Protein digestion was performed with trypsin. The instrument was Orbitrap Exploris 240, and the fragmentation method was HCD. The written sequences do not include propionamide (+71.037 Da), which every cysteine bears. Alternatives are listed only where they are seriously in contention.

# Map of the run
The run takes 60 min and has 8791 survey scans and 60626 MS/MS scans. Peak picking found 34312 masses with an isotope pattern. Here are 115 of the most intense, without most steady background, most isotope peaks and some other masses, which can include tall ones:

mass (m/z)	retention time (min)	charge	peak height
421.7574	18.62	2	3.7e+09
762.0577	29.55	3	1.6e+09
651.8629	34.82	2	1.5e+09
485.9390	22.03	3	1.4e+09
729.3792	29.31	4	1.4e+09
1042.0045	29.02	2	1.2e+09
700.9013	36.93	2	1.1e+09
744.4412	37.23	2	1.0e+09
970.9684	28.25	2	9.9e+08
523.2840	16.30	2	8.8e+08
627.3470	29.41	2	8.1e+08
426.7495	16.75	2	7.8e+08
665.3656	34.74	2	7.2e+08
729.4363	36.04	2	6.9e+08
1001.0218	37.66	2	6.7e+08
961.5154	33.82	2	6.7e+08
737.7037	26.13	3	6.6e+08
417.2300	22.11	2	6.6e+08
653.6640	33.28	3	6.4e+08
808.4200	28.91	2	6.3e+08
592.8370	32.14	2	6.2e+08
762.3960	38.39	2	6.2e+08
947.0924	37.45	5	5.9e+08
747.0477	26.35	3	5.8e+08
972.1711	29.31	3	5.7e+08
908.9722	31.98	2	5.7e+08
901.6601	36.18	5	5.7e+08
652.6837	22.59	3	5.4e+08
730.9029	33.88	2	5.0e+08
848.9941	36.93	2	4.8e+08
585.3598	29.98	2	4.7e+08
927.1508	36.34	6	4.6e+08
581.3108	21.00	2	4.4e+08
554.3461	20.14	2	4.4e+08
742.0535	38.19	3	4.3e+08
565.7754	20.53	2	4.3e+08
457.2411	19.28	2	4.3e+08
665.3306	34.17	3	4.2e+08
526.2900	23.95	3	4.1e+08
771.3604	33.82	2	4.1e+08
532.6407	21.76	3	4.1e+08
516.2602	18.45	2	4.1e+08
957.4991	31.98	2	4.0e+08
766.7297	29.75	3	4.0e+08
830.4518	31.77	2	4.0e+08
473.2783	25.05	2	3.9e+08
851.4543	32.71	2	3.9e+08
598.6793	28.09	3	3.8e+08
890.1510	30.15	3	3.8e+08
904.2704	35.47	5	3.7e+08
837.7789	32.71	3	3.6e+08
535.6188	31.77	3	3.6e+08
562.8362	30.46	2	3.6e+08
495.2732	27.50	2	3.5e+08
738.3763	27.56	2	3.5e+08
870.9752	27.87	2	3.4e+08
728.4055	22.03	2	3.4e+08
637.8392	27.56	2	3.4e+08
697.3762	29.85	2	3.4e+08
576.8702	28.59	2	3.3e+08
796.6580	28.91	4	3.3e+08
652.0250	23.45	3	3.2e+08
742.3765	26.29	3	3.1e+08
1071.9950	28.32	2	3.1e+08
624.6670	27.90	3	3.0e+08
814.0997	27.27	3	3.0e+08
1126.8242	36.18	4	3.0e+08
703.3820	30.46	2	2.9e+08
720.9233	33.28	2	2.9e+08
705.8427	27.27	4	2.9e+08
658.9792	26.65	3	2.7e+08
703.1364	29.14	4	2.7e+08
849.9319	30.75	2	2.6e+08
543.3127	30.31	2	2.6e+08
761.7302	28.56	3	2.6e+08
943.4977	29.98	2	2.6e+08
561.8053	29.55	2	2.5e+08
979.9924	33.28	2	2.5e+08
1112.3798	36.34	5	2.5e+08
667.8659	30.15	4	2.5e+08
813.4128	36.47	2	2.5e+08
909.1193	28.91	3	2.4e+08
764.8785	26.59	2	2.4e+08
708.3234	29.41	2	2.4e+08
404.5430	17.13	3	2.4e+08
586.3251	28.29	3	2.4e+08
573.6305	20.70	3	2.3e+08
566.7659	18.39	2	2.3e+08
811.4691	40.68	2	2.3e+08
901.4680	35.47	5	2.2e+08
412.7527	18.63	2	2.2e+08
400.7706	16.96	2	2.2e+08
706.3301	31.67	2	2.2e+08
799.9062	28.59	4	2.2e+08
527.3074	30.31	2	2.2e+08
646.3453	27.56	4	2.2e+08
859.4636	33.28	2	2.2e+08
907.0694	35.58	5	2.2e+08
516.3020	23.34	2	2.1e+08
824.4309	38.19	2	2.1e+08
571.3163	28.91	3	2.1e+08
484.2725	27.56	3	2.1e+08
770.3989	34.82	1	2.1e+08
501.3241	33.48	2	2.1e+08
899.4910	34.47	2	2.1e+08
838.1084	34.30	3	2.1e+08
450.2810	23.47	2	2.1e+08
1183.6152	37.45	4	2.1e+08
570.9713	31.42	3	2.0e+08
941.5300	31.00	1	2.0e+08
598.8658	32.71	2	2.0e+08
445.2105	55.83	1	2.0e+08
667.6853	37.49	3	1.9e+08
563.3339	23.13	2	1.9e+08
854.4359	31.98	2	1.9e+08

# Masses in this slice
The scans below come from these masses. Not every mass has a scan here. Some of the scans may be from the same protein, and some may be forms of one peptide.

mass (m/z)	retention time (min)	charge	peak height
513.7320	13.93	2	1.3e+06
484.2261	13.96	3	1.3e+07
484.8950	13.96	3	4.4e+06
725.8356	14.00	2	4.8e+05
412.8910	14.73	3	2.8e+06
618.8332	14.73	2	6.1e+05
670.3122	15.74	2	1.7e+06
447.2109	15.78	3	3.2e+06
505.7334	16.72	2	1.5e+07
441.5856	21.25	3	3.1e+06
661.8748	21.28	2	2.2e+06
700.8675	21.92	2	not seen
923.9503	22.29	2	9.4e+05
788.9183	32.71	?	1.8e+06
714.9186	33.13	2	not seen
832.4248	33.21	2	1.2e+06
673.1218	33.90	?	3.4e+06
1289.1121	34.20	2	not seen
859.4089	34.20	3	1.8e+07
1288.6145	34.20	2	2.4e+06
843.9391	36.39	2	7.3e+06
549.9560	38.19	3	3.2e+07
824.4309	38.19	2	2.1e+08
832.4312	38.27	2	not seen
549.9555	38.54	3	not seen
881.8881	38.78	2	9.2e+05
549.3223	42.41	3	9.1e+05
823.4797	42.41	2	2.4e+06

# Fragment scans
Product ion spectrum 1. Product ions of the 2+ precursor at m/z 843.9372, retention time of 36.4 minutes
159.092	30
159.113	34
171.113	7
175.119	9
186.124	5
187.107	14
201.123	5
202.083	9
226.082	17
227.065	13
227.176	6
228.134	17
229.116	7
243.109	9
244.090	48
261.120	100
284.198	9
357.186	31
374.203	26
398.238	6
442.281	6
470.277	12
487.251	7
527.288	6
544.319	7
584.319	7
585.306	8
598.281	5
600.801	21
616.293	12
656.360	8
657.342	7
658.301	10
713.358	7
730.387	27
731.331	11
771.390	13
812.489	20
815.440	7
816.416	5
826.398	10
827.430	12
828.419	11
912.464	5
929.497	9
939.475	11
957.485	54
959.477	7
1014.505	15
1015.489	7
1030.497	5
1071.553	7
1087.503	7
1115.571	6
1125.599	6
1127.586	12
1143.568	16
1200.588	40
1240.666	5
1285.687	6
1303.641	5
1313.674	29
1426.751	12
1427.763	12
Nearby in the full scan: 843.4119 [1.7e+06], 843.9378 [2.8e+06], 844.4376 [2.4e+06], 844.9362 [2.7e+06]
Candidate sequences:
1. SVDGKEDLIWGLLNQ (0.99)
Fragment assignments: y2 261.12; b9 957.49; y2-NH3 244.09; b11 1200.59; a2 159.11; Imm-W 159.09; b12 1313.67; y6 730.39; y3 374.20; b11++ 600.80; int LN 228.13; b10 1143.57; b2 187.11; int LIWG 470.28; b13 M+1 1427.76; b13 1426.75; b6 616.29; b9-H2O 939.48; b8-H2O 826.40; int GLL 284.20; a9 929.50; y2-H2O 243.11; y6-NH3 713.36; int DL 229.12; int GL 171.11; b5 487.25; b12++ 657.34; y5-NH3 527.29; int GLLN 398.24; a10 1115.57; a12 1285.69; int LI 227.18; b6-H2O 598.28; int DL-CO 201.12; int GK 186.12

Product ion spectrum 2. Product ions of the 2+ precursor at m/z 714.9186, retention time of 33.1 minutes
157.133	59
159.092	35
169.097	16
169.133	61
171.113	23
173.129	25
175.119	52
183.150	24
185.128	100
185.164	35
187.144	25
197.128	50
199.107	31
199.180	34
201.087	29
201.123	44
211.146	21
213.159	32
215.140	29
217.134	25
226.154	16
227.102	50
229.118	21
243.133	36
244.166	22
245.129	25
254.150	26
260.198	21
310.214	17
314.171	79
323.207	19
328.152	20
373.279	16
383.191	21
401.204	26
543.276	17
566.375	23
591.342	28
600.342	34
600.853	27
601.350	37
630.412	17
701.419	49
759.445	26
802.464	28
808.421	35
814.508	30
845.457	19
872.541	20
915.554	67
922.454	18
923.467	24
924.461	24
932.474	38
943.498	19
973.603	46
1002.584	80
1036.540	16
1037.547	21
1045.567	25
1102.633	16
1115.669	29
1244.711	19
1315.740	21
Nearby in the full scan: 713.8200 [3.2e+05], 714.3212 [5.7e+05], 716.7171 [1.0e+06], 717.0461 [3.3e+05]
Candidate sequences:
1. IAELSTIAQEIIK (0.99)
Fragment assignments: b2 185.13; y9 1002.58; b3 314.17; y8 915.55; a2 157.13; y6 701.42; y7 814.51; y10 1115.67; int AELS 401.20; y12 1315.74; y2 260.20; y11 1244.71; y3 373.28

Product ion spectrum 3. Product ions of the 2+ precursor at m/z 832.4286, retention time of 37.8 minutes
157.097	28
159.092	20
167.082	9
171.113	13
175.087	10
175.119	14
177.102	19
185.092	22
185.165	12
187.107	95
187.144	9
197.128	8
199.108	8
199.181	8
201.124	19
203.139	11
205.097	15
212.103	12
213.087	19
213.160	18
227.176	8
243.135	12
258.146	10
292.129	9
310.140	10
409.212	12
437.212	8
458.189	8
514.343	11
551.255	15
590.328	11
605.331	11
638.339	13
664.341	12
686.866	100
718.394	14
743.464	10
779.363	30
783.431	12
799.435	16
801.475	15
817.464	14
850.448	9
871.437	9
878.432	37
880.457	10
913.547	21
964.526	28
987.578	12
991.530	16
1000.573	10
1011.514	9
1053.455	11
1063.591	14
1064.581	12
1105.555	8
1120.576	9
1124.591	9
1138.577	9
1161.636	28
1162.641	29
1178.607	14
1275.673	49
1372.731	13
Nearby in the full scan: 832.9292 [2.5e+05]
Candidate sequences:
1. GFSPPDVFVQW[Oxidation]LQK (0.75)
Fragment assignments: y11++ 686.87; y10 1275.67; y7 964.53; Imm-W 159.09; a2 177.10; b2 205.10; y6 817.46; y8 1063.59; y9 1178.61; y5 718.39; y11 1372.73; y10++ 638.34; y4 590.33; y2-NH3 258.15; int PPD 310.14; b3 292.13

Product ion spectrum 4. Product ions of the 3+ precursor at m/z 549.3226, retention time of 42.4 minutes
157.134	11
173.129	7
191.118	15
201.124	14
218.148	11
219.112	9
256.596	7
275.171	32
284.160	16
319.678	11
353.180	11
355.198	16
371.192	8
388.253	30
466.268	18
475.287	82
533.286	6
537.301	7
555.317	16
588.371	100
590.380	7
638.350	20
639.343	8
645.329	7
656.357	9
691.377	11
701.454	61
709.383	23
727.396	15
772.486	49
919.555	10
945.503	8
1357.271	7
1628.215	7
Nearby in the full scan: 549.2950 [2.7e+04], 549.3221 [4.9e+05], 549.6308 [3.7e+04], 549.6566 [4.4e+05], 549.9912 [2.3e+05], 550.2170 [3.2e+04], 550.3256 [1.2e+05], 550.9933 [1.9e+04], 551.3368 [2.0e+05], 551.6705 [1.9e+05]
Candidate sequences:
1. SPVSIATAFALLSLGAK (0.99)
Fragment assignments: y6 588.37; y5 475.29; y7 701.45; y8 772.49; y3 275.17; y4 388.25; b8-H2O 709.38; b7-H2O 638.35; b5-H2O 466.27; b6 555.32; b3 284.16; b8 727.40; int AF-CO 191.12; y2-NH3 201.12; y2 218.15; b4-H2O 353.18; y9 919.56; b7 656.36; int AF 219.11; b4 371.19; b10 945.50; b6-H2O 537.30

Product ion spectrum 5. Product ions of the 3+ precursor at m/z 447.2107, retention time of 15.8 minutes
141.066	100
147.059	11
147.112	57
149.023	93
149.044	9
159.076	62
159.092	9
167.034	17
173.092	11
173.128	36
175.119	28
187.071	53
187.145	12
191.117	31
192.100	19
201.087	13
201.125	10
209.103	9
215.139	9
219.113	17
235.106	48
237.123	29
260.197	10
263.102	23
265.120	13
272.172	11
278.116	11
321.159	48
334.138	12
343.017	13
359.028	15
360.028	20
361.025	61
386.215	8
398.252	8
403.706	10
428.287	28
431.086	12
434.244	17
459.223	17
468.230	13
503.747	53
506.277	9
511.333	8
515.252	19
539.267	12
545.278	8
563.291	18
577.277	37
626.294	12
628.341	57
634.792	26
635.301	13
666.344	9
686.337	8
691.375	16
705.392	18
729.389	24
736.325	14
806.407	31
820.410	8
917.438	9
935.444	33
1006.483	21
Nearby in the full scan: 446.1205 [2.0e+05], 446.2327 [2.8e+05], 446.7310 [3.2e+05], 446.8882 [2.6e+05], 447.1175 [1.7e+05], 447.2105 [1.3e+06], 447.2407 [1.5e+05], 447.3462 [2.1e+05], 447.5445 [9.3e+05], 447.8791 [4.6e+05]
Candidate sequences:
1. ADFAEDKEICK (0.99)
Fragment assignments: a2 159.08; y1 147.11; b2 187.07; y8++ 503.75; y2 321.16; y9++ 577.28; y7 935.44; y6 806.41; y10++ 634.79; y8 1006.48; y4 563.29; y7-H2O++ 459.22; y3 434.24; y5 691.38; y7++ 468.23; b3 334.14; y6++ 403.71; y7-H2O 917.44; y4-H2O 545.28

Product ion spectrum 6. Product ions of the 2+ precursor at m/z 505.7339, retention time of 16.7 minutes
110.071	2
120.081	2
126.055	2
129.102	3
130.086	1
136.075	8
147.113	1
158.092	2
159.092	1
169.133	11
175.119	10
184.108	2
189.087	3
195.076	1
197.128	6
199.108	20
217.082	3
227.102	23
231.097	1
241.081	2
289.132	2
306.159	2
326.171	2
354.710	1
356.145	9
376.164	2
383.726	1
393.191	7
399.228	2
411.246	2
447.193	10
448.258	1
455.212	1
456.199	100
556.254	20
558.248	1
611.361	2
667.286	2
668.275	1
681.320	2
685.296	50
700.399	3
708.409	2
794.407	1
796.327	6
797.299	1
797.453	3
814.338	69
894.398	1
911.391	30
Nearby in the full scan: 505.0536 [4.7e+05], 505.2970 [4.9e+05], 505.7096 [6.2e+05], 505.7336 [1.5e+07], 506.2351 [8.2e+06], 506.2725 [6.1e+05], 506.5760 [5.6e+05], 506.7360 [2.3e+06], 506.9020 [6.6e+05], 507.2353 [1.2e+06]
Candidate sequences:
1. VPEEYSMR (0.99)
Fragment assignments: y7++ 456.20; y6 814.34; y5 685.30; y7 911.39; int PE 227.10; y4 556.25; int PE-CO 199.11; a2 169.13; y7-H2O++ 447.19; y1 175.12; int PEE 356.15; Imm-Y 136.08; y3 393.19; b2 197.13; y6-H2O 796.33; y5-H2O 667.29; y2 306.16; y1-NH3 158.09; b3 326.17; y2-NH3 289.13; y3-NH3 376.16; y5-NH3 668.28; b4 455.21

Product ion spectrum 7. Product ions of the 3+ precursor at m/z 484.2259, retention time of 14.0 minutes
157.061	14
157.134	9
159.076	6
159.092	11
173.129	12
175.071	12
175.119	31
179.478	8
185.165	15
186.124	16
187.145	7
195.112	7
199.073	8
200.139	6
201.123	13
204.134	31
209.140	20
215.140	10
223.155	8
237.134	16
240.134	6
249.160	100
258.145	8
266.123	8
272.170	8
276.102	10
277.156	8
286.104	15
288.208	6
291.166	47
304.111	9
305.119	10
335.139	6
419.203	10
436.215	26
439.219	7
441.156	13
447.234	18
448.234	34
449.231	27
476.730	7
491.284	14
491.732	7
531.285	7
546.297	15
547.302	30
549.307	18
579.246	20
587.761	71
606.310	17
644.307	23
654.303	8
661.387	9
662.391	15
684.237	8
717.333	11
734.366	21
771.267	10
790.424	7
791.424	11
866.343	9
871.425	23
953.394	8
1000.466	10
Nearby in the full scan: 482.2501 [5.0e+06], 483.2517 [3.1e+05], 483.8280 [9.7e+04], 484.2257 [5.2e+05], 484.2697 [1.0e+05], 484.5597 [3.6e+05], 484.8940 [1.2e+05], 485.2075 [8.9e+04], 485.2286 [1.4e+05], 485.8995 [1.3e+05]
Candidate sequences:
1. YICEHQDSISGK (0.99)
Fragment assignments: a2 249.16; y10++ 587.76; y3 291.17; y2 204.13; y8++ 436.22; y8 871.43; y11++ 644.31; y7 734.37; y10-NH3++ 579.25; y6 606.31; y2-H2O 186.12; y5 491.28; int CEH 441.16; int SI 201.12; int SI-CO 173.13; y7-NH3 717.33; y9 1000.47; b2 277.16; int HQ 266.12; int ISG 258.15; y9-H2O++ 491.73; int ISG-H2O 240.13

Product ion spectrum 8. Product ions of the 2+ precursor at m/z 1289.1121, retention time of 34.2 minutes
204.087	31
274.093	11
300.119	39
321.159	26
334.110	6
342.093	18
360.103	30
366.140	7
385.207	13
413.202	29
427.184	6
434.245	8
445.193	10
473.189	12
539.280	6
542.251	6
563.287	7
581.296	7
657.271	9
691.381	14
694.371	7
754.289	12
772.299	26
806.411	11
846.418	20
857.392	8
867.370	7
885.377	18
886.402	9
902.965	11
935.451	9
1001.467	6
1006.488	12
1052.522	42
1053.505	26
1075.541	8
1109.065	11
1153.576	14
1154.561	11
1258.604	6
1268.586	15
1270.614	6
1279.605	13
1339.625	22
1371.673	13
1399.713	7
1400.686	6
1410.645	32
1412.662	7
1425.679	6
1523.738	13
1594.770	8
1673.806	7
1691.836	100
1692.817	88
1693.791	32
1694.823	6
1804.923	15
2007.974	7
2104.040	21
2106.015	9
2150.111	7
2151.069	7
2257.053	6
Candidate sequences:
1. EDDLPSDLPALAADFAEDKEICK isolated at M+1 (0.99)
Fragment assignments: y15 1691.84; y19++ 1052.52; int PSD 300.12; y12 1410.65; b3 360.10; int DLPS 413.20; b7 772.30; y2 321.16; y11 1339.63; y19 2104.04; y15++ 846.42; b3-H2O 342.09; b8 885.38; y10 1268.59; y16 1804.92; y9 1153.58; y5 691.38; prec-H2O++ 1279.61; y13 1523.74; y8 1006.49; b4 473.19; b7-H2O 754.29; y6 806.41; y16++ 902.97; y20++ 1109.07; a4 445.19; y7 935.45; b6 657.27; y14 1594.77; y3 434.25; a8 857.39; y15-H2O 1673.81; y4 563.29; b8-H2O 867.37; int PSDLPA 581.30; int PALAAD 539.28

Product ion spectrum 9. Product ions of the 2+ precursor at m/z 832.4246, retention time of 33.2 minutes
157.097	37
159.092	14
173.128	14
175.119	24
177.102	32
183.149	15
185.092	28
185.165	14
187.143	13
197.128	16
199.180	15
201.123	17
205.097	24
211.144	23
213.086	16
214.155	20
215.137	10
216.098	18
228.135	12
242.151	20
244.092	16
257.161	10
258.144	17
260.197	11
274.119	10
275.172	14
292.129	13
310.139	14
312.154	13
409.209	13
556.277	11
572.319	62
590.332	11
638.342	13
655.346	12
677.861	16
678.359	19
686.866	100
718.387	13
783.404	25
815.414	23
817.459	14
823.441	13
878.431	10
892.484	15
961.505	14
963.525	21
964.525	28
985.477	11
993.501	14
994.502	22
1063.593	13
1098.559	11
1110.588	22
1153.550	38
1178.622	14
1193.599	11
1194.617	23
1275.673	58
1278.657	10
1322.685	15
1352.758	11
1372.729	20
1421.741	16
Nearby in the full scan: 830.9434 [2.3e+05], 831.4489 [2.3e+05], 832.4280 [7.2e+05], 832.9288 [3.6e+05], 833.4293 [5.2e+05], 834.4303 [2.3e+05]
Candidate sequences:
1. GFSPPDVFVQW[Oxidation]LQK (0.75)
Fragment assignments: y11++ 686.87; y4-H2O 572.32; y10 1275.67; a2 177.10; y7 964.53; b2 205.10; y11 1372.73; y11-NH3++ 678.36; y2-NH3 258.14; y11-H2O++ 677.86; y2 275.17; y6 817.46; int PPD 310.14; Imm-W 159.09; y9 1178.62; int PPDV 409.21; y10++ 638.34; int PDV 312.15; b3 292.13; y5 718.39; y8 1063.59; int PPDVFV 655.35; y4 590.33; int PPDVF 556.28; y2-H2O 257.16; b3-H2O 274.12

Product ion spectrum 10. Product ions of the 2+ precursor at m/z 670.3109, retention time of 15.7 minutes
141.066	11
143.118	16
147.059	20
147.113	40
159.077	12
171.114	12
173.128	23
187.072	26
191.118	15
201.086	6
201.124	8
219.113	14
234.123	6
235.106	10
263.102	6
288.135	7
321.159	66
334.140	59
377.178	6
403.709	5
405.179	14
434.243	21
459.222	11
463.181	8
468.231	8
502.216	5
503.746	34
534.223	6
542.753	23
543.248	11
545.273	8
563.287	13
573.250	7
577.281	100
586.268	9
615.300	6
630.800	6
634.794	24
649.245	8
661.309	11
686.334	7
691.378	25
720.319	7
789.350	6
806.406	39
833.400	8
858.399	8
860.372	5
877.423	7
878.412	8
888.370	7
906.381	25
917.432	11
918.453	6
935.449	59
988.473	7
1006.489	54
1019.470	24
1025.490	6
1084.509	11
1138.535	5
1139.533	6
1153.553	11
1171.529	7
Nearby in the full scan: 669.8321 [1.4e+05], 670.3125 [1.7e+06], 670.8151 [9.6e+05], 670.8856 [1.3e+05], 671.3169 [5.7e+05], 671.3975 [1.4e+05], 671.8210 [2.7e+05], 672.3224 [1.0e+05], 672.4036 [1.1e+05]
The same neutral mass as scan 5, in a different charge state and at about the same time. The peaks in common include that scan's y6, y6++, y7, y7++, y8, y8++, y9++ and y10++.
Candidate sequences:
1. ADFAEDKEICK (0.99)
Fragment assignments: y9++ 577.28; y2 321.16; b3 334.14; y7 935.45; y8 1006.49; y1 147.11; y6 806.41; y8++ 503.75; b2 187.07; b8 906.38; y5 691.38; y10++ 634.79; b9 1019.47; y3 434.24; int FA-CO 191.12; int FA 219.11; b4 405.18; y4 563.29; a2 159.08; y9 1153.55; prec-H2O++ 661.31; y7-H2O++ 459.22; y7-H2O 917.43; int DF-CO 235.11; y7++ 468.23; int DFAE 463.18; y4-H2O 545.27; b6 649.25; b8-H2O 888.37; y8-H2O 988.47; int IC 288.14; int DF 263.10; int AE 201.09; b5 534.22; int EDKE 502.22; y6++ 403.71

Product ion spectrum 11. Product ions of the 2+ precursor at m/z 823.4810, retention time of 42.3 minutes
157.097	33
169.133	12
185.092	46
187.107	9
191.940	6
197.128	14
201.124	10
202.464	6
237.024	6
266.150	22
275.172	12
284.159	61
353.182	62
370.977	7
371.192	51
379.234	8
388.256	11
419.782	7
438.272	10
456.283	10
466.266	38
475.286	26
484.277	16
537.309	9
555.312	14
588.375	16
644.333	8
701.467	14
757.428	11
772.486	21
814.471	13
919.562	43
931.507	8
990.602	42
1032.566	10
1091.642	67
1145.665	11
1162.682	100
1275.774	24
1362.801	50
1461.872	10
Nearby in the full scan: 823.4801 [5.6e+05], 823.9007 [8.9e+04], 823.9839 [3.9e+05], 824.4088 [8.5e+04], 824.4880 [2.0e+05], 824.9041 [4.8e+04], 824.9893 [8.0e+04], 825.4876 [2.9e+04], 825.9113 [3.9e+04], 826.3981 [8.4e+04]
The same neutral mass as scan 4, in a different charge state and at about the same time. Recurring here: scan 4's b6, y3, y4, y5, y6, y7, y8 and y9.
Candidate sequences:
1. SPVSIATAFALLSLGAK (0.99)
Fragment assignments: y12 1162.68; y11 1091.64; b4-H2O 353.18; b3 284.16; b4 371.19; y14 1362.80; b2 185.09; y9 919.56; y10 990.60; b5-H2O 466.27; a2 157.10; y5 475.29; y13 1275.77; b3-H2O 266.15; y8 772.49; b5 484.28; y6 588.38; int PV 197.13; b6 555.31; y7 701.47; prec-H2O++ 814.47; int PV-CO 169.13; y3 275.17; y12-NH3 1145.67; y4 388.26; y2-NH3 201.12; a5 456.28; y15 1461.87; b6-H2O 537.31; int VS 187.11

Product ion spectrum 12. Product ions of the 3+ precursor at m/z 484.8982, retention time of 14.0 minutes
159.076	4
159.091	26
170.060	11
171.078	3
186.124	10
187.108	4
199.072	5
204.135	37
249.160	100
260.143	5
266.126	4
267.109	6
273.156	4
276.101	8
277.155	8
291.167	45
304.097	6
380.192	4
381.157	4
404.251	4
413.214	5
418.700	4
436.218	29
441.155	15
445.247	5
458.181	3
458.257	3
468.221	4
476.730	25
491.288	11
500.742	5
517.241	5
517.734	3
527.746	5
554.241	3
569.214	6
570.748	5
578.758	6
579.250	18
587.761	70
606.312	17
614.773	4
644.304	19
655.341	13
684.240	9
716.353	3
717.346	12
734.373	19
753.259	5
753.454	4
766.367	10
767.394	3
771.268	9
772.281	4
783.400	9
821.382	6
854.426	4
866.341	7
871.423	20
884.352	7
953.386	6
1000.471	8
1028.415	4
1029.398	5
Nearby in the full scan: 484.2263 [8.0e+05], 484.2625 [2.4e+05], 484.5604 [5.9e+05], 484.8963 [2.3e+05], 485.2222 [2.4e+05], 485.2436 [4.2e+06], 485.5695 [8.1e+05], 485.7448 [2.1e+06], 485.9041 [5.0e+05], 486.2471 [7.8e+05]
Candidate sequences:
1. YICEHQDSISGK isolated at M+2 (0.90)
Fragment assignments: a2 249.16; y10++ 587.76; y3 291.17; y2 204.14; y8++ 436.22; y8 871.42; y11++ 644.30; y7 734.37; y10-NH3++ 579.25; y6 606.31; int CEH 441.16; y7-NH3 717.35; y5 491.29; y2-H2O 186.12; int CE-CO 276.10; y9 1000.47; b2 277.16; int CE 304.10; int EH 267.11; int CEHQ 569.21; y10-H2O++ 578.76; y9++ 500.74; int HQ 266.13; y2-NH3 187.11; y4 404.25; y3-H2O 273.16; y7-H2O 716.35; int ICEH 554.24

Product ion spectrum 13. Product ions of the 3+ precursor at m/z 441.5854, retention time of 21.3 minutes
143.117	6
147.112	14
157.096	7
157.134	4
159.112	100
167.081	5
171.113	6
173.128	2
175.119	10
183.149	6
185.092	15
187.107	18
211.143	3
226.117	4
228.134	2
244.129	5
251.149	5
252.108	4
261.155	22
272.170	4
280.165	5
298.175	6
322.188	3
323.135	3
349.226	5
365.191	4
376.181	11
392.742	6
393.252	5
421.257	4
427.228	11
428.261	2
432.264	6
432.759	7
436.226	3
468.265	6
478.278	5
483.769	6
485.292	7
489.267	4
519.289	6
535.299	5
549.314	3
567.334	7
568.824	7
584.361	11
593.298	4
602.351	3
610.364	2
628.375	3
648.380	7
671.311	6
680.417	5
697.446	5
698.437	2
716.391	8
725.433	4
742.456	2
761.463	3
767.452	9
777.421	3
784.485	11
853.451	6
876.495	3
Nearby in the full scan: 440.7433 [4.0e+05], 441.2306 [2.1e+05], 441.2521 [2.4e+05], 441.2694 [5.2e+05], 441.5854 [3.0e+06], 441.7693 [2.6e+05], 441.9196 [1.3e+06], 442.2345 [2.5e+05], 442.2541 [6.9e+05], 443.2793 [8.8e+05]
Candidate sequences:
1. VGALHGITDLAQK (0.90)
Fragment assignments: y1 147.11; b7 648.38; b2 157.10; b6 535.30; b5 478.28; b10++ 489.27; b3 228.13

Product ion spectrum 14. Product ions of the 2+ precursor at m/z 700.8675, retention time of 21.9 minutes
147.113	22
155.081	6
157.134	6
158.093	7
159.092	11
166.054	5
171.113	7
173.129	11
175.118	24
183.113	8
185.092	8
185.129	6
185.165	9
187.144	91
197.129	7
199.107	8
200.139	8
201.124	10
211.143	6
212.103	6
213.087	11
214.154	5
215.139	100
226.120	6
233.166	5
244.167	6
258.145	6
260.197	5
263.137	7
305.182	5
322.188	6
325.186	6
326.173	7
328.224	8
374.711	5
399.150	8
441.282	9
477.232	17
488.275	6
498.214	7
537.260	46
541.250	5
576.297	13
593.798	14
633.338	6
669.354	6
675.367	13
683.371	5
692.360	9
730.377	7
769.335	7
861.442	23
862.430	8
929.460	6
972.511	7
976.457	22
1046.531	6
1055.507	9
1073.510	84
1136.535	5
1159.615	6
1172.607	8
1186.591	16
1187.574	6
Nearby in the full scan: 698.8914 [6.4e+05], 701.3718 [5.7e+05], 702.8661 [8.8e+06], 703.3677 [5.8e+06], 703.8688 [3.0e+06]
Candidate sequences:
1. TILPDGEVVGDSAK (0.99)
Fragment assignments: b2 215.14; a2 187.14; y11 1073.51; y11++ 537.26; y9 861.44; y1 147.11; y10 976.46; y5 477.23; y12 1186.59; y12++ 593.80; y7 675.37; y6 576.30; int PD 213.09; y2-NH3 201.12; prec-NH3++ 692.36; y11-H2O 1055.51; int PD-CO 185.09; int PDGE 399.15; b3 328.22; y2-H2O 200.14; b2-H2O 197.13; int LPD 326.17; int LP 211.14; y3 305.18

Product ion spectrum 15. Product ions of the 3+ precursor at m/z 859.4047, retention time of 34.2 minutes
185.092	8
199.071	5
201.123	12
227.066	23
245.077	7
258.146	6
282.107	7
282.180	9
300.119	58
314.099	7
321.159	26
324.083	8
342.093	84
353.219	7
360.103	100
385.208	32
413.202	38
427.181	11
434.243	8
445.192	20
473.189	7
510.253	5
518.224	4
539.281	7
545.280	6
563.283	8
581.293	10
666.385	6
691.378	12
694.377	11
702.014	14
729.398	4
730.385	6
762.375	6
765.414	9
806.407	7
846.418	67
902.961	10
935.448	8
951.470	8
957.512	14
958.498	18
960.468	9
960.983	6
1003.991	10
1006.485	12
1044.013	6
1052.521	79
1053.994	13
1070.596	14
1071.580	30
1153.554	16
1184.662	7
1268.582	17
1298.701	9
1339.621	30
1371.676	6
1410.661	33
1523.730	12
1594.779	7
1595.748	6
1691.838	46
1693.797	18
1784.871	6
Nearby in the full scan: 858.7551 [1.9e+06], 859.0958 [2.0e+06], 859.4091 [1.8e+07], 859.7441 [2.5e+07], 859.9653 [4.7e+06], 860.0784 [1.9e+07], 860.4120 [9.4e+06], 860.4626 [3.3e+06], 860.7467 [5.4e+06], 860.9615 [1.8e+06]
Compared with scan 5, this peptide measures about 1236.58 Da heavier. Recurring here: that scan's y2, y3, y4, y5, y6, y7 and y8.
Candidate sequences:
1. EDDLPSDLPALAADFAEDKEICK (0.99)
Fragment assignments: b3 360.10; b3-H2O 342.09; y19++ 1052.52; y15++ 846.42; int PSD 300.12; y15 1691.84; int DLPS 413.20; y12 1410.66; y11 1339.62; y2 321.16; b2-H2O 227.07; a4 445.19; y10 1268.58; y9 1153.55; y5 691.38; y13 1523.73; y8 1006.49; y18++ 1003.99; int PSDLPA 581.29; y16++ 902.96; y17++ 960.47; int LPA 282.18; y4 563.28; y7 935.45; y3 434.24; int PS 185.09; y17-H2O++ 951.47; y6 806.41; int PSD-H2O 282.11; b4 473.19; int PALAAD 539.28; y14 1594.78; int PALA 353.22; b2 245.08; y4-H2O 545.28; y19-NH3++ 1044.01; y13++ 762.38; int PSDLP 510.25
Another precursor seems to contribute: GVTYNIIVEALQNQR (2+, m/z 859.47): b3 258.15; y6 729.40; y8 957.51; y9 1070.60

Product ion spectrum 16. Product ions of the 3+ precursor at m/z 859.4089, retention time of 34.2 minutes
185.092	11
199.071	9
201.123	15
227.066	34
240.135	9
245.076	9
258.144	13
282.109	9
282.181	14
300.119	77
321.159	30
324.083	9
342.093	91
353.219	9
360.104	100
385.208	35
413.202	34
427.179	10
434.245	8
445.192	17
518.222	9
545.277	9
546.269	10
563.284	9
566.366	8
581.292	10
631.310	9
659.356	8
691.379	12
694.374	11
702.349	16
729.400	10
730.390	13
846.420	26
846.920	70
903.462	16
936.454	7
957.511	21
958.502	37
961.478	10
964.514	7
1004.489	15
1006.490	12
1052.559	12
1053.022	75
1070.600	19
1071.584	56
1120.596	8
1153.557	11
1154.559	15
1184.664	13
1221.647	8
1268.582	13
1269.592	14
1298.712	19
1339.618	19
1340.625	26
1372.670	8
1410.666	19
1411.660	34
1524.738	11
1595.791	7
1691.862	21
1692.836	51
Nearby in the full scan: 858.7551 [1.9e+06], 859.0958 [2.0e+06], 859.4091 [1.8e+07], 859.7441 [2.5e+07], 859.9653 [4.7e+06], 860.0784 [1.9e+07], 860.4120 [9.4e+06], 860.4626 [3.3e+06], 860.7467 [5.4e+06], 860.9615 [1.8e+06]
The same precursor as scan 15 and at about the same time. The peaks in common include scan 15's y4, y5, y8, y9, y10, y11, y12 and y15++.
Candidate sequences:
1. EDDLPSDLPALAADFAEDKEICK (0.99)
Fragment assignments: b3 360.10; b3-H2O 342.09; int PSD 300.12; int DLPS 413.20; b2-H2O 227.07; y2 321.16; y15++ 846.42; y11 M+1 1340.63; y11 1339.62; y12 1410.67; y10 M+1 1269.59; int LPA 282.18; y10 1268.58; y5 691.38; y8 1006.49; y9 1153.56; int PSDLPA 581.29; y4-NH3 546.27; int PSD-H2O 282.11; y4-H2O 545.28; y4 563.28; b2 245.08; int PALA 353.22; y3 434.25
Another precursor seems to contribute: GVTYNIIVEALQNQR (2+, m/z 859.47): b3 258.14; y6 729.40; y8 957.51; y9 1070.60

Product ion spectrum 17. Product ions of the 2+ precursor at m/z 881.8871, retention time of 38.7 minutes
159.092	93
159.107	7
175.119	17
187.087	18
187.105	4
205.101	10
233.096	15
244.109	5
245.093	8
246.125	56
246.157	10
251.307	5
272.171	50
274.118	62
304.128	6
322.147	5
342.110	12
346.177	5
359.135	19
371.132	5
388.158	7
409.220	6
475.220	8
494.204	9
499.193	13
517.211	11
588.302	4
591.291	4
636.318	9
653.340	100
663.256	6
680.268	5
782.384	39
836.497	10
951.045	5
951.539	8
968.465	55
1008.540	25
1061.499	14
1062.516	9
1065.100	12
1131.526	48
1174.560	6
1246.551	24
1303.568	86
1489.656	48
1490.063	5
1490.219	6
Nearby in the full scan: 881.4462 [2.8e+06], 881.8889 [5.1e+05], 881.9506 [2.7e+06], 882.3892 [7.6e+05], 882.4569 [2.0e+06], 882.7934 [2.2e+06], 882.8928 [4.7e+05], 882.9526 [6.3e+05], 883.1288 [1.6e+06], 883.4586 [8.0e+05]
Candidate sequences:
1. SWWGDYWEPFYAR (0.99)
Fragment assignments: y5 653.34; Imm-W 159.09; y10 1303.57; b2 274.12; a2 246.13; y7 968.47; y11 1489.66; y8 1131.53; y6 782.38; y9 1246.55; int WGD 359.14; y1 175.12; y2 246.16; y5-NH3 636.32; y3 409.22; int WG 244.11
Another precursor seems to contribute: TMLELINQLDGFDPR (2+, m/z 881.44): b2 233.10; y2 272.17; b3 346.18; b4 475.22; b5 588.30; y5 591.29; y9 1061.50

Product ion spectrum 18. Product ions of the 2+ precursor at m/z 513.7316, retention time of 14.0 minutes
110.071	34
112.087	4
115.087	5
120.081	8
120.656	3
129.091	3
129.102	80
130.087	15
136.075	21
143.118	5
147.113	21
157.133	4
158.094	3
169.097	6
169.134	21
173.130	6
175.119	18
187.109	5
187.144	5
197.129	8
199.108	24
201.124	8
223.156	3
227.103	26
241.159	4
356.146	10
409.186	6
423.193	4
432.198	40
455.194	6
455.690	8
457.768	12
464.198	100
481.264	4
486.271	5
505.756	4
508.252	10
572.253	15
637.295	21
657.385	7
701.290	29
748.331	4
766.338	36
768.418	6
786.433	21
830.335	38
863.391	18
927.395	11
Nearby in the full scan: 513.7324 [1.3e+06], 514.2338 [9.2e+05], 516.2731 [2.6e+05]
Compared with scan 6, the neutral mass is about 16.00 Da heavier. Shared peaks include that scan's b2 and y1. Shifted by that mass: scan 6's y3 to 409.19, y4 to 572.25, y5 to 701.29, y6 to 830.34, y7 to 927.40.
Candidate sequences:
1. VPEEYSM[Oxidation]R (0.99)
Fragment assignments: y7++ 464.20; y7-CH4SO++ 432.20; y6 830.34; y6-CH4SO 766.34; y5 701.29; y5-CH4SO 637.30; a2 169.13; Imm-Y 136.08; y1 175.12; y7-CH4SO 863.39; y4 572.25; y7 927.40; int PEE 356.15; y4-CH4SO 508.25; b2 197.13; y3 409.19; y7-H2O++ 455.19; Imm-R-NH3 112.09; y1-NH3 158.09

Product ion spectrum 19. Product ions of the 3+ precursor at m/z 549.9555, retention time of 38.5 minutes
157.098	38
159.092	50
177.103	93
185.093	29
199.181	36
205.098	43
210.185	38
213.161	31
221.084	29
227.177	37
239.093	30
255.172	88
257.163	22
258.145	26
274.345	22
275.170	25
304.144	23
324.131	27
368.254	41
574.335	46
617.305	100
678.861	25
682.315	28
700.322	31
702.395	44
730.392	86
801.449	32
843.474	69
Candidate sequences:
1. GFSPPDVFVQWLQK (0.99)
Fragment assignments: a2 177.10; Imm-W 159.09; y4 574.34; y5 702.40; b2 205.10; y6 801.45; b7 700.32; b7-H2O 682.32; y2-NH3 258.15; y11++ 678.86; y2 275.17

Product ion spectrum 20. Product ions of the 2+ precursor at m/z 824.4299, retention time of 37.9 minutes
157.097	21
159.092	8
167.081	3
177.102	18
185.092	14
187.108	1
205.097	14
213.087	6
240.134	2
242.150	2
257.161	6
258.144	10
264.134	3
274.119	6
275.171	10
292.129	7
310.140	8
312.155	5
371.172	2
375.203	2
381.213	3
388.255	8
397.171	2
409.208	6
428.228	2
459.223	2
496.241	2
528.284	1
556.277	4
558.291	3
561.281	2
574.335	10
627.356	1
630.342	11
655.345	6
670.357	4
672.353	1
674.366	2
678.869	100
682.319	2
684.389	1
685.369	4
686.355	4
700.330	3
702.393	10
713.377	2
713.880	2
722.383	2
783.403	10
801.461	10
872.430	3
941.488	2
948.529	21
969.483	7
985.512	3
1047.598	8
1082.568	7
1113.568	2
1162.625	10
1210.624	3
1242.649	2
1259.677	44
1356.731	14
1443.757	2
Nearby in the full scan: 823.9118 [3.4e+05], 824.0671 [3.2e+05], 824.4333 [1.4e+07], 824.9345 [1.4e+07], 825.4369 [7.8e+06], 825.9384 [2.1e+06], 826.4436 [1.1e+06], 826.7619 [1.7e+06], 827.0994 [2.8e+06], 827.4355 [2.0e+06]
The same neutral mass as scan 19, in a different charge state. Shared peaks include scan 19's b2, b7, y2, y4, y5, y6 and y11++.
Candidate sequences:
1. GFSPPDVFVQWLQK (0.99)
Fragment assignments: y11++ 678.87; y10 1259.68; int SP-CO 157.10; y7 948.53; a2 177.10; y11 1356.73; int SP 185.09; b2 205.10; y10++ 630.34; y5 702.39; y4 574.34; y6 801.46; y2-NH3 258.14; y2 275.17; y9 1162.63; int PPD 310.14; Imm-W 159.09; y8 1047.60; y3 388.26; b3 292.13; int PPDV 409.21; b3-H2O 274.12; int PD 213.09; int PPDVFV 655.35; y2-H2O 257.16; int PDV 312.16; int PPDVF 556.28; y11-NH3++ 670.36; int PDVFVQ 686.36; y5-NH3 685.37; int SP-H2O 167.08; a3 264.13; b7 700.33; int PDVFV 558.29; int LQ 242.15; int PDVF 459.22; int SPPD 397.17; y12++ 722.38; int QWL 428.23; b4-H2O 371.17; int FVQ 375.20; y12 1443.76; int FVQW 561.28; y12-H2O++ M+1 713.88; y10-NH3 1242.65; y12-H2O++ 713.38; b7-H2O 682.32

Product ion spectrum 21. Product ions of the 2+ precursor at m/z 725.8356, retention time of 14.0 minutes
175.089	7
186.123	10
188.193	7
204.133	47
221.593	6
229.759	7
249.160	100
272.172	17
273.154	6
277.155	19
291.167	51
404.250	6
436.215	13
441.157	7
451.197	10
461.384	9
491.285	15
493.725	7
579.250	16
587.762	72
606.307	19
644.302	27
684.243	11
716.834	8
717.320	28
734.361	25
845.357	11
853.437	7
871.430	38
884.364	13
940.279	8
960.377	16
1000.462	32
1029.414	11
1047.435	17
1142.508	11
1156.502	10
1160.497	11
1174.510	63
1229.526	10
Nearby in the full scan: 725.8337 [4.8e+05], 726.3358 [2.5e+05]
Same neutral mass as scan 7, at another charge and at about the same time. Shared peaks include that scan's y5, y6, y7, y8, y8++, y9, y10++ and y11++.
Candidate sequences:
1. YICEHQDSISGK (0.99)
Fragment assignments: a2 249.16; y10++ 587.76; y10 1174.51; y3 291.17; y2 204.13; y8 871.43; y9 1000.46; prec-NH3++ 717.32; y11++ 644.30; y7 734.36; b2 277.16; y6 606.31; b8 1047.44; y10-NH3++ 579.25; b7 960.38; y5 491.29; y8++ 436.22; b6 845.36; b9-H2O 1142.51; b8-H2O 1029.41; b9 1160.50; y2-H2O 186.12; b10-H2O 1229.53; y10-H2O 1156.50; b3 451.20; prec-H2O++ 716.83; int CEH 441.16; y3-H2O 273.15; y4 404.25

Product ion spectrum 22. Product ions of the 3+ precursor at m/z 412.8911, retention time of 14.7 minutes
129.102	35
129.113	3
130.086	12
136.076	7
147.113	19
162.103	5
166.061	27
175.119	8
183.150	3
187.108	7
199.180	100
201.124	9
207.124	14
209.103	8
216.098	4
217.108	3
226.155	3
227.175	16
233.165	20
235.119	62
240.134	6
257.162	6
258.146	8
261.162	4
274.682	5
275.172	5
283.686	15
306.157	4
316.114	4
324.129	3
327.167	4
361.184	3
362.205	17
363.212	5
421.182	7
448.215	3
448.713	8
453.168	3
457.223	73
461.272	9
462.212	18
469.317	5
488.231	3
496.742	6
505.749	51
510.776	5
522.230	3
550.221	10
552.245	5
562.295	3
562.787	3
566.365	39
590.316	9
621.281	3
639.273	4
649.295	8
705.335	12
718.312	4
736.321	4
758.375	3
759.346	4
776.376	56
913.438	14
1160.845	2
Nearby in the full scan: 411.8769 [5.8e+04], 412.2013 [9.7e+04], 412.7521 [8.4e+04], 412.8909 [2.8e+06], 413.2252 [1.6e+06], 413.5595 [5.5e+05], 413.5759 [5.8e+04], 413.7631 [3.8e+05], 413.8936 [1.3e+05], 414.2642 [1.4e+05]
Candidate sequences:
1. LLPHADEVSQK (0.99)
Fragment assignments: a2 199.18; y8++ 457.22; int PH 235.12; y7 776.38; y9++ 505.75; y1-H2O 129.10; y1 147.11; y3 362.21; b2 227.18; y8 913.44; int PH-CO 207.12; y1-NH3 130.09; y6 705.34; y5 590.32; y4 461.27; y2-NH3 258.15; int PHADEV 649.30; int HA 209.10; y8-NH3++ 448.71; int PHAD 421.18; int VS 187.11; y2-H2O 257.16; y9-H2O++ 496.74; y2 275.17; int PHA 306.16; int SQ 216.10; y7-NH3 759.35; int ADE 316.11; y8-H2O++ 448.22; int HAD 324.13; y10++ 562.30; b7-H2O 758.38

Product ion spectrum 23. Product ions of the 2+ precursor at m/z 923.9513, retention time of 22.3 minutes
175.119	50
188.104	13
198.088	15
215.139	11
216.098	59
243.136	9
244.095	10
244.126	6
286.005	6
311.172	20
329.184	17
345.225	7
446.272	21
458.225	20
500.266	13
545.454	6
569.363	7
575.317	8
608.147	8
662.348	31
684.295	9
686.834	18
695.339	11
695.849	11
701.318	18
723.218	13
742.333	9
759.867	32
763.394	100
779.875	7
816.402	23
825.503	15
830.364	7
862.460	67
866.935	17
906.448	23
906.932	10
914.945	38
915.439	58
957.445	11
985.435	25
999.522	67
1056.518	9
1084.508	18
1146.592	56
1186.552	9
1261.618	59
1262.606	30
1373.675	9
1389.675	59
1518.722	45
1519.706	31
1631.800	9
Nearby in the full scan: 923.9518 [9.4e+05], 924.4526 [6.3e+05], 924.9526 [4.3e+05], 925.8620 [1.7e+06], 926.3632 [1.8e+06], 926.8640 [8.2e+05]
Candidate sequences:
1. NTLEQDFHVTSETAVR (0.99)
Fragment assignments: y7 763.39; y8 862.46; y9 999.52; b2 216.10; y12 1389.68; y11 1261.62; prec-NH3++ 915.44; y10 1146.59; y1 175.12; y13 1518.72; prec-H2O++ 914.95; y13++ 759.87; y6 662.35; b8 985.44; y14++ 816.40; y4 446.27; b4 458.23; b3-H2O 311.17; b6 701.32; y12-NH3++ 686.83; b9 1084.51; b3 329.18; y15++ 866.94; b2-H2O 198.09; a2 188.10; y9++ 500.27; int TL 215.14; y12++ 695.34; a8 957.45; int QD 244.10; y14 1631.80; int LE 243.14; a9 1056.52; y5 575.32; y3 345.23; b7-H2O 830.36

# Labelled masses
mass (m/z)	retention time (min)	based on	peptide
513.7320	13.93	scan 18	VPEEYSM[Oxidation]R
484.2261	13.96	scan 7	YICEHQDSISGK
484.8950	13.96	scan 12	YICEHQDSISGK isolated at M+2
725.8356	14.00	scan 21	YICEHQDSISGK
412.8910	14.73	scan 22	LLPHADEVSQK
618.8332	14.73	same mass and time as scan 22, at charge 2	LLPHADEVSQK
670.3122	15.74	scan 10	ADFAEDKEICK
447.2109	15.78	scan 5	ADFAEDKEICK
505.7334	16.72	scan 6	VPEEYSMR
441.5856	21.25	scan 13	VGALHGITDLAQK
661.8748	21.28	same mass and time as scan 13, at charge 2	VGALHGITDLAQK
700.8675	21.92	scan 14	TILPDGEVVGDSAK
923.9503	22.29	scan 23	NTLEQDFHVTSETAVR
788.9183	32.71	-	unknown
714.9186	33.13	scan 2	IAELSTIAQEIIK
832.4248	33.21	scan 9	GFSPPDVFVQW[Oxidation]LQK (uncertain)
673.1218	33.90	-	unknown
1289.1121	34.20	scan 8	EDDLPSDLPALAADFAEDKEICK isolated at M+1
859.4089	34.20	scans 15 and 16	EDDLPSDLPALAADFAEDKEICK
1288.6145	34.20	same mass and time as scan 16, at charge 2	EDDLPSDLPALAADFAEDKEICK
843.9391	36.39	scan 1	SVDGKEDLIWGLLNQ
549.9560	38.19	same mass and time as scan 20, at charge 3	GFSPPDVFVQWLQK
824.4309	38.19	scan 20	GFSPPDVFVQWLQK
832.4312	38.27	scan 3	GFSPPDVFVQW[Oxidation]LQK (uncertain)
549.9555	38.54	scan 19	GFSPPDVFVQWLQK
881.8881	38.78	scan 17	SWWGDYWEPFYAR
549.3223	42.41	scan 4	SPVSIATAFALLSLGAK
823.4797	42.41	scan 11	SPVSIATAFALLSLGAK